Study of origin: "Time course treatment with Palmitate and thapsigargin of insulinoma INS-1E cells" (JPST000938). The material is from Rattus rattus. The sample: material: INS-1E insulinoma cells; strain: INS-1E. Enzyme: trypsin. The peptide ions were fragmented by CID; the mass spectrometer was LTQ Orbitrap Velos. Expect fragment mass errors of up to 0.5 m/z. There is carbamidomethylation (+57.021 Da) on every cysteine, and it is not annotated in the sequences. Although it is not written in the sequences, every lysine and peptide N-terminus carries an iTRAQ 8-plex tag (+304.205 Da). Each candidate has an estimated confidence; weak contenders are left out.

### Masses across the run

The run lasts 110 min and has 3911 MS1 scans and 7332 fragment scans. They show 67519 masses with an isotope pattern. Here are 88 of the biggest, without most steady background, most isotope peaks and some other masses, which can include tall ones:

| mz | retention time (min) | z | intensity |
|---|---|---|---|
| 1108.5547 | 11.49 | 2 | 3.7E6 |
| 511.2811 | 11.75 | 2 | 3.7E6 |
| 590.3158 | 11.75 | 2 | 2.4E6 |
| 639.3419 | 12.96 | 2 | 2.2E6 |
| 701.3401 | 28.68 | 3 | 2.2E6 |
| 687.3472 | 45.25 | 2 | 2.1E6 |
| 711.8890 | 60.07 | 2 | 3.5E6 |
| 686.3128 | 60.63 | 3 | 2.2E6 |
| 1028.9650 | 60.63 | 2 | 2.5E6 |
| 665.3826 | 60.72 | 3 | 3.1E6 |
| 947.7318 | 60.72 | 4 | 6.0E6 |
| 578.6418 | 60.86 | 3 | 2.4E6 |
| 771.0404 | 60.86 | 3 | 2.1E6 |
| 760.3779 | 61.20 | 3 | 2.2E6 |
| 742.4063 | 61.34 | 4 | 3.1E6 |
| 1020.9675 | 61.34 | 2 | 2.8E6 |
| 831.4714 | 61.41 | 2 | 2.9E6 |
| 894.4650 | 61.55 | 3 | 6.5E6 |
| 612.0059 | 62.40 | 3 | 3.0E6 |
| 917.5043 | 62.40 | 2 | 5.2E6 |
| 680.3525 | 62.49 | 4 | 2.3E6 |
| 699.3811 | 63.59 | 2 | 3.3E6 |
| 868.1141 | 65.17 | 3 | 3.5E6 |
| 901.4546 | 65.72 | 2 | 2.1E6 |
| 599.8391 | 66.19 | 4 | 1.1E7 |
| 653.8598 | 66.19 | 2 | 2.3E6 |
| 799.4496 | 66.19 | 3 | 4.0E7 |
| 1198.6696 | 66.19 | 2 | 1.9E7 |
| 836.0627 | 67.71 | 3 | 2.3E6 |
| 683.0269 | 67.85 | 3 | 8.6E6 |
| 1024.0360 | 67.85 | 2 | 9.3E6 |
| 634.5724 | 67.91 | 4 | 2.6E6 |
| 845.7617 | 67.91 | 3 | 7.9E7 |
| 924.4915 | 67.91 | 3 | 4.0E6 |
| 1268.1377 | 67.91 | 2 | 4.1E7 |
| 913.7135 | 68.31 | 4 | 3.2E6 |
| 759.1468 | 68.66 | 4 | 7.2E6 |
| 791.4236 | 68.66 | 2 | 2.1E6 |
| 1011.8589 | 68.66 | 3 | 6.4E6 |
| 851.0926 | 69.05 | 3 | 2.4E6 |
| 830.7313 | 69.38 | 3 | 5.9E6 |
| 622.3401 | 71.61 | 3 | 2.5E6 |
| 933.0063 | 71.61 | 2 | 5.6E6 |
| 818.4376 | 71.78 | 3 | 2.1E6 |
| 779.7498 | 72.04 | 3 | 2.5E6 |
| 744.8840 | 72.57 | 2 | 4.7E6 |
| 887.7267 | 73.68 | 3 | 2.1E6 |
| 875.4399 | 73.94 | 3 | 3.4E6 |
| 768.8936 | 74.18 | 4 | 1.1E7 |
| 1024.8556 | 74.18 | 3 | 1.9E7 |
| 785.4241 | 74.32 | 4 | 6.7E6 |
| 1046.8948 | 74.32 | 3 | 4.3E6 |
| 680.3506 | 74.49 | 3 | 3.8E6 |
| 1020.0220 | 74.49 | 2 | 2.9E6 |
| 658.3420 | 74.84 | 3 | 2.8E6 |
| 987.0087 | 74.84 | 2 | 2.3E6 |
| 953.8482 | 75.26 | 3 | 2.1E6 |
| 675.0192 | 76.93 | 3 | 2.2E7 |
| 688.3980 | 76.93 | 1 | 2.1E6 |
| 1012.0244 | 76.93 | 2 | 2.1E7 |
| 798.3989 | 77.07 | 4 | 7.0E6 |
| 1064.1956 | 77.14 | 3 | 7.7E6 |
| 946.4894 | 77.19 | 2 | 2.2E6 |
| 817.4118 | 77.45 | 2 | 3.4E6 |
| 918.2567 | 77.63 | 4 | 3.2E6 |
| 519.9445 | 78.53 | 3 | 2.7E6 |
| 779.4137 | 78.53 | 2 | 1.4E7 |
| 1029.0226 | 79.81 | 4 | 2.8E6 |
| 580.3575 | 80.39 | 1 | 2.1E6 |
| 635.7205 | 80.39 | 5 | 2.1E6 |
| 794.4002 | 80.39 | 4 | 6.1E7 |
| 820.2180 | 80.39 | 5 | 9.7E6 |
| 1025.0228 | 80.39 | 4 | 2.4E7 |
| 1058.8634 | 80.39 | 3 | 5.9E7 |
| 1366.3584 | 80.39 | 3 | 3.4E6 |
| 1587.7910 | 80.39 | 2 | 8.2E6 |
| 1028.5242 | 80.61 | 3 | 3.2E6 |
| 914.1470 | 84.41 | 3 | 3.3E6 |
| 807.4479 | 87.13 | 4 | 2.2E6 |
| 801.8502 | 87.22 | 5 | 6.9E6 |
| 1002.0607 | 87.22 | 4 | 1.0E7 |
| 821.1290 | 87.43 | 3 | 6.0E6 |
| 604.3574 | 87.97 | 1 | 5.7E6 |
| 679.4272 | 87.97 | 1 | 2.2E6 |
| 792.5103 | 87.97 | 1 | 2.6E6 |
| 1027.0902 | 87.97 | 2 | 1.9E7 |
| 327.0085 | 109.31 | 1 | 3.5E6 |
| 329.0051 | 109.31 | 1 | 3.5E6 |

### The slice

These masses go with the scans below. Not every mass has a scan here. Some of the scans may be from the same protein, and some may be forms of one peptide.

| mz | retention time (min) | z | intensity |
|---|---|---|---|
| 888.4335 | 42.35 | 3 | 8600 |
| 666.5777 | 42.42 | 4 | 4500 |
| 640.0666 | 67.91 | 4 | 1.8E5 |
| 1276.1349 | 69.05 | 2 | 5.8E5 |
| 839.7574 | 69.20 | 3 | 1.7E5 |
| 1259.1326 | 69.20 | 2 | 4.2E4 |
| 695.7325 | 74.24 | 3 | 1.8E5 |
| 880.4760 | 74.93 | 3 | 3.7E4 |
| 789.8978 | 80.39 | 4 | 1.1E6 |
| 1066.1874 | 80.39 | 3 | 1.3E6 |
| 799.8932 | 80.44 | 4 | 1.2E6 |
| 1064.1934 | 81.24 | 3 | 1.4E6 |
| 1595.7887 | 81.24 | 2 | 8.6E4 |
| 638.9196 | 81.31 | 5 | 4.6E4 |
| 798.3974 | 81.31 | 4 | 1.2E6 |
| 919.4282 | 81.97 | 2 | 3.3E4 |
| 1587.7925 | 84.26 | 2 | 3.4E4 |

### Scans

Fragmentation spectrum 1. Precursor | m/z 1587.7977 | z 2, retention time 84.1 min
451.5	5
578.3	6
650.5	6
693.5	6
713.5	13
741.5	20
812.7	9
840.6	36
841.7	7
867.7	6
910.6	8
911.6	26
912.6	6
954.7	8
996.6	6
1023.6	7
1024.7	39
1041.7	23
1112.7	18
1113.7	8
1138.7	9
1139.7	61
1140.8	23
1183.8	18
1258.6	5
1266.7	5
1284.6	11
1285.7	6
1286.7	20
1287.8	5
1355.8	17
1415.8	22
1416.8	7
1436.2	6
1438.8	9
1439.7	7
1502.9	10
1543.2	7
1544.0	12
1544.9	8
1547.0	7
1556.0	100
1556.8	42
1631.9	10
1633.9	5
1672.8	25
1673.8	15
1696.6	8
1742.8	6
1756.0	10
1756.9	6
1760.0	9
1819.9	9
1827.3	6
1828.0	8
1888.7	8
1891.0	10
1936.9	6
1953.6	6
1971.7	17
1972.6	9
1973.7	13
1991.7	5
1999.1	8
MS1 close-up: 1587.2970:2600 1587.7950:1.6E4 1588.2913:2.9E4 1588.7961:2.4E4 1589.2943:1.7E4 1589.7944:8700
Plausible peptides:
1. LCYVALDFEQEM(+15.99)ATAASSSSLEK - 99%
Protein: Actin, cytoplasmic 2 (Actg1, P63259, Rattus norvegicus) (or a close relative)
Annotation:
451.5 y_1
578.3 b_2
693.5 y_3
713.5 a_3
741.5 b_3
812.7 a_4
840.6 b_4
841.7 b_4 iso1
867.7 y_5
911.6 b_5
912.6 b_5 iso1
954.7 y_6
996.6 a_6
1023.6 y_7-H2O
1024.7 b_6
1041.7 y_7
1112.7 y_8
1113.7 y_8 iso1
1139.7 b_7
1140.8 b_7 iso1
1183.8 y_9
1258.6 a_8
1266.7 y_10-H2O
1284.6 y_10
1285.7 y_10 iso1
1286.7 b_8
1287.8 b_8 iso1
1355.8 y_11
1415.8 b_9
1416.8 b_9 iso1
1502.9 y_12
1544.0 b_10
1544.9 b_10 iso1
1631.9 y_13
1672.8 b_11
1673.8 b_11 iso1
1742.8 y_14-NH3
1760.0 y_14
1819.9 b_12
1891.0 b_13

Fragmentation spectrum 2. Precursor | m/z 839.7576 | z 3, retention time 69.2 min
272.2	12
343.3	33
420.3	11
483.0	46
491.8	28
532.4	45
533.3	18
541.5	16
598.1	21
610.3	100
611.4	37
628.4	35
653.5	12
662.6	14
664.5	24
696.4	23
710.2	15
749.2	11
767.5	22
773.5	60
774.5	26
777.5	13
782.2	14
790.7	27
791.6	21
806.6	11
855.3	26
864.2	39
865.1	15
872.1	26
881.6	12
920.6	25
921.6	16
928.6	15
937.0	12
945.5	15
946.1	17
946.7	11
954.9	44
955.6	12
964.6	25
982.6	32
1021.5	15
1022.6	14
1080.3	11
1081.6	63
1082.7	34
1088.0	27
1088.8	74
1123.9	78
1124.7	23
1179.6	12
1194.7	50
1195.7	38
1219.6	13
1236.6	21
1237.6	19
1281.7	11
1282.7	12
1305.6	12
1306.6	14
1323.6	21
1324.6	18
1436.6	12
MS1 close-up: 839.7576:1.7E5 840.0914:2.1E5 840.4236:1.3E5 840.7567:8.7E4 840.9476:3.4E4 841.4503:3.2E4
Plausible peptides: unidentified

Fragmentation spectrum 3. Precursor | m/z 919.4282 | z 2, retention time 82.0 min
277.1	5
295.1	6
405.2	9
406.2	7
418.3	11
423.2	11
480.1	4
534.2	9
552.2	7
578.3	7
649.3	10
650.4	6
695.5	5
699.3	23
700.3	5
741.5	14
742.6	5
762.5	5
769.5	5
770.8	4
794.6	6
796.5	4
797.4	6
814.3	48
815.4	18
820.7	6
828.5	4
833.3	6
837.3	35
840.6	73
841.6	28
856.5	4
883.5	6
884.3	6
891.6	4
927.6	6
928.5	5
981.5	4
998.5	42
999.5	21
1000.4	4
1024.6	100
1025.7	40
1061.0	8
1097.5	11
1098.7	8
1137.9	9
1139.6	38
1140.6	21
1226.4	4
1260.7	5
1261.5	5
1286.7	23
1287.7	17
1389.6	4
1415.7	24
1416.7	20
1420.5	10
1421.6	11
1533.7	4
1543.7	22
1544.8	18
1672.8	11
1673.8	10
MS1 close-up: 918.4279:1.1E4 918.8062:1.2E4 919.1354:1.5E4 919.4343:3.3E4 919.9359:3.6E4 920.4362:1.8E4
Relative to scan 1, this peptide measures about 1336.74 Da lighter. Shared peaks include that scan's b_3, b_4, b_6, b_7, b_8, b_9, b_10 and b_11. Moved by the same mass: that scan's y_13 to 295.1 (y_2 here), y_14 to 423.2 (y_3 here).
Plausible peptides:
1. LCYVALDFEQEM(+15.99) - 90%
Protein: Actin, cytoplasmic 2 (Actg1, P63259, Rattus norvegicus) (or a close relative)
Annotation:
277.1 y_2-H2O
295.1 y_2
405.2 y_3-H2O
418.3 b_1
423.2 y_3
534.2 y_4-H2O
552.2 y_4
578.3 b_2
699.3 y_5
700.3 y_5 iso1
741.5 b_3
742.6 b_3 iso1
796.5 y_6-H2O
797.4 y_6-NH3
814.3 y_6
815.4 y_6 iso1
840.6 b_4
841.6 b_4 iso1
883.5 a_5
927.6 y_7
928.5 y_7 iso1
981.5 y_8-NH3
998.5 y_8
999.5 y_8 iso1
1024.6 b_6
1025.7 b_6 iso1
1097.5 y_9
1098.7 y_9 iso1
1139.6 b_7
1140.6 b_7 iso1
1260.7 y_10
1261.5 y_10 iso1
1286.7 b_8
1287.7 b_8 iso1
1415.7 b_9
1416.7 b_9 iso1
1420.5 y_11
1421.6 y_11 iso1
1543.7 b_10
1544.8 b_10 iso1
1672.8 b_11
1673.8 b_11 iso1

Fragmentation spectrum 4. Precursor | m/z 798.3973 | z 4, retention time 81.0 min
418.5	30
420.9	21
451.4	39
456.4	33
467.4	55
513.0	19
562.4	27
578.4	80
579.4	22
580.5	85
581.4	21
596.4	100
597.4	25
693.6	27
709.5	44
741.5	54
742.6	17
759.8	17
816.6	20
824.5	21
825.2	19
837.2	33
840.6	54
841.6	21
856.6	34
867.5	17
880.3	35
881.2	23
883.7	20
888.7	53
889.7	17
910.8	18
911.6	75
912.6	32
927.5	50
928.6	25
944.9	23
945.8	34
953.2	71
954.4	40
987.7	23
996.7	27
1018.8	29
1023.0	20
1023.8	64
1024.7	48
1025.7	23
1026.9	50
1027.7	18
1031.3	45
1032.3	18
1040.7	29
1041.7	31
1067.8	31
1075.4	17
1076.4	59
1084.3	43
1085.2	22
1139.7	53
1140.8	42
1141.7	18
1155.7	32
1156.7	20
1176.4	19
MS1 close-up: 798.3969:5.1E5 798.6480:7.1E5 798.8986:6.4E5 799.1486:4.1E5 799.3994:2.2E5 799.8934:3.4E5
Relative to scan 1, this peptide measures about 15.98 Da heavier. Recurring here: that scan's b_3, b_4, b_5, b_7, y_1, y_3, y_5 and y_7.
Plausible peptides:
1. LCYVALDFEQEM(+31.99)ATAASSSSLEK - 85%
Protein: Actin, cytoplasmic 2 (Actg1, P63259, Rattus norvegicus) (or a close relative)
Annotation:
418.5 b_1
451.4 y_1
562.4 y_2-H2O
578.4 b_2
579.4 b_2 iso1
580.5 y_2
581.4 y_2 iso1
693.6 y_3
741.5 b_3
742.6 b_3 iso1
824.5 y_13(2+)
837.2 b_11(2+)
840.6 b_4
841.6 b_4 iso1
867.5 y_5
888.7 y_14(2+)
911.6 b_5
912.6 b_5 iso1
953.2 y_15(2+)
996.7 a_6
1026.9 y_16(2+)
1041.7 y_7
1084.3 y_17(2+)
1139.7 b_7
1176.4 y_19(2+)

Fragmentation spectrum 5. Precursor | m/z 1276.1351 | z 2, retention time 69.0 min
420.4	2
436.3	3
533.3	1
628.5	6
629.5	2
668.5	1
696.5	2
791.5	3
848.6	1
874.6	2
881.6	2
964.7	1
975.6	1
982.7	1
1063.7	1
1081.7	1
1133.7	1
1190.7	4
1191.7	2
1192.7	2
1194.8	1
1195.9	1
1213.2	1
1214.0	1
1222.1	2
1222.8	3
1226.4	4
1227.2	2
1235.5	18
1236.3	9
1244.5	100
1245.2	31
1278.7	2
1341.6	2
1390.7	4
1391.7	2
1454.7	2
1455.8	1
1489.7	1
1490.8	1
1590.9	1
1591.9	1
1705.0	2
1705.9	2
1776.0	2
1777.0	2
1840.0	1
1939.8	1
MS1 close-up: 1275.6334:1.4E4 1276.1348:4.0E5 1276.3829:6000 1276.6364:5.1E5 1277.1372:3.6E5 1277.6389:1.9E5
Plausible peptides:
1. DLYANTVLSGGTTM(+31.99)YPGIADR - 40%
Protein: Actin, cytoplasmic 2 (Actg1, P63259, Rattus norvegicus) (or a close relative), if the peptide is right
Annotation:
420.4 b_1
628.5 y_6
629.5 y_6 iso1
696.5 b_3
791.5 y_7

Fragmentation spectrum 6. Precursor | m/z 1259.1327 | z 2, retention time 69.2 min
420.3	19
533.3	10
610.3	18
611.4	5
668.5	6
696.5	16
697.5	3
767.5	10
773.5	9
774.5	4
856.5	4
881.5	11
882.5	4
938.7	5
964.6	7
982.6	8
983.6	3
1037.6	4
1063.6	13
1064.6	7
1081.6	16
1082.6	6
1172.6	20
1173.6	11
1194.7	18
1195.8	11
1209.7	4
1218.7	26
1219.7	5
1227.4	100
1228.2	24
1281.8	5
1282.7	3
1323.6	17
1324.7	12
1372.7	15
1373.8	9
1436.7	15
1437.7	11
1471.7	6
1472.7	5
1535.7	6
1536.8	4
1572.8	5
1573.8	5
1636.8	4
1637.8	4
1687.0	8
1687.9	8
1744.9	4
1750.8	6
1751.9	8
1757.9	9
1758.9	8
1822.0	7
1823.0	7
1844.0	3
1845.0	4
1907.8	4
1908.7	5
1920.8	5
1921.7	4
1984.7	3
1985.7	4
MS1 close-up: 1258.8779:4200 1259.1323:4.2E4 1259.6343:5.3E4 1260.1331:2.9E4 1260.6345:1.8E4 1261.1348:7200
Plausible peptides:
1. DLYANTVLSGGTTM(+15.99)YPGIAD(-18.01)R - 80%
Protein: Actin, cytoplasmic 2 (Actg1, P63259, Rattus norvegicus) (or a close relative), if the peptide is right
Annotation:
420.3 b_1
533.3 b_2
610.3 y_6
611.4 y_6 iso1
668.5 a_3
696.5 b_3
697.5 b_3 iso1
767.5 b_4
773.5 y_7
774.5 y_7 iso1
881.5 b_5
882.5 b_5 iso1
964.6 b_6-H2O
982.6 b_6
983.6 b_6 iso1
1063.6 b_7-H2O
1081.6 b_7
1082.6 b_7 iso1
1194.7 b_8
1195.8 b_8 iso1
1218.7 y_12-H2O
1281.8 b_9
1282.7 b_9 iso1
1323.6 y_13
1324.7 y_13 iso1
1436.7 y_14
1437.7 y_14 iso1
1535.7 y_15
1536.8 y_15 iso1
1636.8 y_16
1637.8 y_16 iso1
1744.9 b_14
1750.8 y_17
1751.9 y_17 iso1
1822.0 y_18
1823.0 y_18 iso1

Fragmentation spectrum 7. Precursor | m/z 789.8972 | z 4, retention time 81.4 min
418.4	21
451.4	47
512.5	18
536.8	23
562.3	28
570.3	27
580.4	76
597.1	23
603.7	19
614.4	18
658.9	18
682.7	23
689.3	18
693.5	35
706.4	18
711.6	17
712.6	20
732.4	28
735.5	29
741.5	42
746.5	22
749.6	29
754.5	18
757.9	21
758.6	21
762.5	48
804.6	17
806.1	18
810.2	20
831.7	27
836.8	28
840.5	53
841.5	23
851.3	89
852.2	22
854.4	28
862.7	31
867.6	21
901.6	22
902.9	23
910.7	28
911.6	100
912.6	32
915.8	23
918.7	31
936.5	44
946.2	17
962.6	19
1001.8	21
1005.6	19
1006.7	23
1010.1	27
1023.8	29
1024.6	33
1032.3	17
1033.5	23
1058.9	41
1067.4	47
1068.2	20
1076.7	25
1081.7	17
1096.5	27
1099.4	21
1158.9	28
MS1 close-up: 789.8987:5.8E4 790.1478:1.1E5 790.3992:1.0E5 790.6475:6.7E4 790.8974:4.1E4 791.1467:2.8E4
Plausible peptides:
1. LCYVALDFEQEM(+15.99)ATAASSSS(-18.01)LEK - 45%
2. LCYVALDFEQEM(+15.99)ATAASS(-18.01)SSLEK - 25%
3. LCYVALDFEQEM(+15.99)ATAASSS(-18.01)SLEK - 5%
4. LCYVALDFEQEM(+15.99)ATAAS(-18.01)SSSLEK - 5%
Protein: Actin, cytoplasmic 2 (Actg1, P63259, Rattus norvegicus) (or a close relative)
Annotation, taking the likeliest candidate:
418.4 b_1
451.4 y_1
512.5 y_7(2+)
580.4 y_2
693.5 y_3
741.5 b_3
762.5 y_4
840.5 b_4
841.5 b_4 iso1
901.6 b_12-H2O(2+)
910.7 b_12(2+)
911.6 b_5
912.6 b_5 iso1
946.2 b_13(2+)
1005.6 y_7-H2O
1006.7 b_6-H2O or y_7-NH3
1024.6 b_6
1032.3 b_15(2+)
1067.4 y_17(2+)

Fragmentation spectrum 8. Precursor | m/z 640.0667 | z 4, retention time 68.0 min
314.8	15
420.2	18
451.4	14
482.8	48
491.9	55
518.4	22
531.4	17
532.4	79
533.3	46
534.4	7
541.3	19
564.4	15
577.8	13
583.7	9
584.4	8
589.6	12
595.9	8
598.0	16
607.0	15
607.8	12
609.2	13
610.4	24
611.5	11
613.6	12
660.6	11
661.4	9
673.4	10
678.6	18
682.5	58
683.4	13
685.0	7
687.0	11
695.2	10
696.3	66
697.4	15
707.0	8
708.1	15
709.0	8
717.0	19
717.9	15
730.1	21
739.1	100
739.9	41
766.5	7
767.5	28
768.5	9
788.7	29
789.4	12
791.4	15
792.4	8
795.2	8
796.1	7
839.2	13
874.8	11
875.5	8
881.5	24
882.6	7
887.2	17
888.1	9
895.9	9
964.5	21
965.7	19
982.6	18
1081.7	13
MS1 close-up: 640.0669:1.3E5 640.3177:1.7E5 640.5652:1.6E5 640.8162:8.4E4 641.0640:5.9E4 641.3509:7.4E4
Plausible peptides: none found

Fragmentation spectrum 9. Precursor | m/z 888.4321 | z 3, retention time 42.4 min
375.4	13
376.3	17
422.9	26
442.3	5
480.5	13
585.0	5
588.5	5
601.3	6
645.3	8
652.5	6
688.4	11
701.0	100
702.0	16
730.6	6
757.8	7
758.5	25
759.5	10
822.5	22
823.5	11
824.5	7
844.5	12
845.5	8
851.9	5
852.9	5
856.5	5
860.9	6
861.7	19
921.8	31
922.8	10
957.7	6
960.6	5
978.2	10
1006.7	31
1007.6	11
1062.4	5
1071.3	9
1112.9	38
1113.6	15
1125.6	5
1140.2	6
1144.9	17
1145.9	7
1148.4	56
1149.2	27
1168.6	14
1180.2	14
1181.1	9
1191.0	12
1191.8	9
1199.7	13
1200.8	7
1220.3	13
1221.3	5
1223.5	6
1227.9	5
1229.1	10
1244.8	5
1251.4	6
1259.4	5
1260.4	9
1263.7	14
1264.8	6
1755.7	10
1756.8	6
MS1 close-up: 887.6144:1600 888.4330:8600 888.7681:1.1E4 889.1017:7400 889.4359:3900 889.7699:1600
Plausible peptides:
1. AM(+15.99)EGIPTQDSQPEDRSPELSR - 99%
Protein: TRAF-type zinc finger domain-containing protein 1 (Trafd1, Q99MM4, Rattus norvegicus)
Annotation:
375.4 y_3
376.3 b_1
422.9 y_7(2+)
480.5 y_8(2+)
601.3 y_5
652.5 b_3
688.4 y_6
701.0 y_12(2+)
758.5 y_13(2+)
822.5 b_5 or y_14(2+)
844.5 y_7
845.5 y_7 iso1
852.9 b_13(2+)
921.8 y_16(2+)
978.2 y_17(2+)
1006.7 y_18(2+)
1071.3 y_19(2+)
1144.9 y_20(2+)
1168.6 y_10-NH3
1263.7 b_9
1264.8 b_9 iso1

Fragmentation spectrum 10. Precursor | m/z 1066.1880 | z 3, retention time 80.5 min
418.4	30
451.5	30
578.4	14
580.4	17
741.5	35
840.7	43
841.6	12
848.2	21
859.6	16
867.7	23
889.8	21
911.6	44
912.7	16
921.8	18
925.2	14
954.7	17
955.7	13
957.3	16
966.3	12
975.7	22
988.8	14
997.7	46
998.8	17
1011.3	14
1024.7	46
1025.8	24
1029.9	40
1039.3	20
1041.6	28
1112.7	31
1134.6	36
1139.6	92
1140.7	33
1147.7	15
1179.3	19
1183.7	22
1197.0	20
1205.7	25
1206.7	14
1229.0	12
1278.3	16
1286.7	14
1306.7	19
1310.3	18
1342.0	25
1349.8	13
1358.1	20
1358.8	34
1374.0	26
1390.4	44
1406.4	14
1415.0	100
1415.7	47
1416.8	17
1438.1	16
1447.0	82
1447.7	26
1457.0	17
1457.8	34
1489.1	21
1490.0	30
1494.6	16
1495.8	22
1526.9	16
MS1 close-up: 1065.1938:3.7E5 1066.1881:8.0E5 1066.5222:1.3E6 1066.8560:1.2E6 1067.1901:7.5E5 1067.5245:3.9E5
Relative to scan 1, the neutral mass is about 21.96 Da heavier. Shared peaks include scan 1's b_8, b_9, y_1, y_5, y_6, y_7, y_8 and y_9.
Plausible peptides:
1. LCYVALDFEQEM(+15.99)ATAASSSSLEK with a sodium ion in place of a proton (+21.982 Da) (unlocalised) - 90%
Protein: Actin, cytoplasmic 2 (Actg1, P63259, Rattus norvegicus) (or a close relative)
Annotation:
418.4 b_1
451.5 y_1
578.4 b_2
580.4 y_2
741.5 b_3
840.7 b_4
841.6 b_4 iso1
848.2 b_11(2+)
867.7 y_5
911.6 b_5
912.7 b_5 iso1
921.8 b_12(2+)
954.7 y_6
955.7 y_6 iso1
957.3 b_13(2+)
1024.7 b_6
1025.8 b_6 iso1
1029.9 y_16(2+)
1041.6 y_7
1112.7 y_8
1139.6 b_7
1140.7 b_7 iso1
1179.3 y_19(2+)
1183.7 y_9
1229.0 y_20(2+)
1286.7 b_8
1310.3 y_21(2+)
1374.0 b_22(2+)
1390.4 y_22(2+)
1415.7 b_9
1416.8 b_9 iso1
1526.9 b_10-NH3

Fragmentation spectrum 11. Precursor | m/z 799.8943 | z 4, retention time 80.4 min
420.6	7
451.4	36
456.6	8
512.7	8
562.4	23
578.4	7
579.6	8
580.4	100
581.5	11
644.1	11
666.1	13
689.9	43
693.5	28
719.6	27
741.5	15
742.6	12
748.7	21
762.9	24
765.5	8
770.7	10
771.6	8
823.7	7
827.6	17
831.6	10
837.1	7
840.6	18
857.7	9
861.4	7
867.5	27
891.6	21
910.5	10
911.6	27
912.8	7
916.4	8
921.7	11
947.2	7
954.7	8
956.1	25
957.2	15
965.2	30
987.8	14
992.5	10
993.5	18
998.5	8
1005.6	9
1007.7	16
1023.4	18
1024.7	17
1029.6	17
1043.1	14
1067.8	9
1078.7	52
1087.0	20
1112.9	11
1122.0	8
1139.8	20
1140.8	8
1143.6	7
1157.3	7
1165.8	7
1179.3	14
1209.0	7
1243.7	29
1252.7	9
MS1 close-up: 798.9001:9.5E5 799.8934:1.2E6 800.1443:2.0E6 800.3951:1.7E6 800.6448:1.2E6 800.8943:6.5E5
Same neutral mass as scan 10, in a different charge state and at about the same time. The peaks in common include that scan's b_7, b_12(2+), y_1, y_2, y_5, y_6, y_16(2+) and y_19(2+).
Plausible peptides:
1. LCYVALDFEQEM(+15.99)ATAASSSSLEK with a sodium ion in place of a proton (+21.982 Da); the site is not settled - 90%
Protein: Actin, cytoplasmic 2 (Actg1, P63259, Rattus norvegicus) (or a close relative)
Annotation:
451.4 y_1
562.4 y_2-H2O
578.4 b_2
580.4 y_2
581.5 y_2 iso1
693.5 y_3
741.5 b_3
827.6 y_13(2+)
840.6 b_4
867.5 y_5
891.6 y_14(2+)
911.6 b_5
912.8 b_5 iso1
921.7 b_12(2+)
947.2 y_15-H2O(2+)
954.7 y_6
956.1 y_15(2+)
998.5 b_14-H2O(2+)
1007.7 b_14(2+)
1024.7 b_6
1029.6 y_16(2+)
1043.1 b_15(2+)
1078.7 b_16(2+)
1087.0 y_17(2+)
1139.8 b_7
1140.8 b_7 iso1
1143.6 y_18(2+)
1179.3 y_19(2+)
1209.0 b_19(2+)
1243.7 b_20-H2O(2+)
1252.7 b_20(2+)

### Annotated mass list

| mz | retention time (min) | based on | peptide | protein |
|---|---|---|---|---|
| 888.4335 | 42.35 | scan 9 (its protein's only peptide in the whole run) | AM(+15.99)EGIPTQDSQPEDRSPELSR | Trafd1 (rests on one peptide) |
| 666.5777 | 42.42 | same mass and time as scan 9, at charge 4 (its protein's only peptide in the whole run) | AM(+15.99)EGIPTQDSQPEDRSPELSR | Trafd1 (rests on one peptide) |
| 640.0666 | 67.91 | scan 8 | not assigned | - |
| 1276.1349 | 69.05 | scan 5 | DLYANTVLSGGTTM(+31.99)YPGIADR (only a guess) | Actg1 (or a close relative), if the peptide is right |
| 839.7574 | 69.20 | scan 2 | not assigned | - |
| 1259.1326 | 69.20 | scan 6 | DLYANTVLSGGTTM(+15.99)YPGIAD(-18.01)R (uncertain) | Actg1 (or a close relative), if the peptide is right |
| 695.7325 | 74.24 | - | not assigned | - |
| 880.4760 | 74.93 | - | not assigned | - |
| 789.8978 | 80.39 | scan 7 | LCYVALDFEQEM(+15.99)ATAASSSS(-18.01)LEK (site uncertain) | Actg1 (or a close relative) |
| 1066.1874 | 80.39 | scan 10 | LCYVALDFEQEM(+15.99)ATAASSSSLEK + a sodium ion in place of a proton (+21.982 Da) (site open) | Actg1 (or a close relative) |
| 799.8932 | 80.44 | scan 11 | LCYVALDFEQEM(+15.99)ATAASSSSLEK with a sodium ion in place of a proton (+21.982 Da) (unlocalised) | Actg1 (or a close relative) |
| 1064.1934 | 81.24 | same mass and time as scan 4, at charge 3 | LCYVALDFEQEM(+31.99)ATAASSSSLEK | Actg1 (or a close relative) |
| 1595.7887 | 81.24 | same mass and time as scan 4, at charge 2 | LCYVALDFEQEM(+31.99)ATAASSSSLEK | Actg1 (or a close relative) |
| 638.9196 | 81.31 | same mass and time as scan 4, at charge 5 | LCYVALDFEQEM(+31.99)ATAASSSSLEK | Actg1 (or a close relative) |
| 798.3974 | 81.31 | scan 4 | LCYVALDFEQEM(+31.99)ATAASSSSLEK | Actg1 (or a close relative) |
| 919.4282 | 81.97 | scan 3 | LCYVALDFEQEM(+15.99) | Actg1 (or a close relative) |
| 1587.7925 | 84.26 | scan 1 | LCYVALDFEQEM(+15.99)ATAASSSSLEK | Actg1 (or a close relative) |

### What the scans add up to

- Scans 1, 3, 4, 7, 10 and 11: 2 peptides of Actin, cytoplasmic 2 (Actg1, P63259, Rattus norvegicus). These scans cover residues 216-238 of its 375 residues. Each could also come from a close relative. Scans 5 and 6 may belong here too.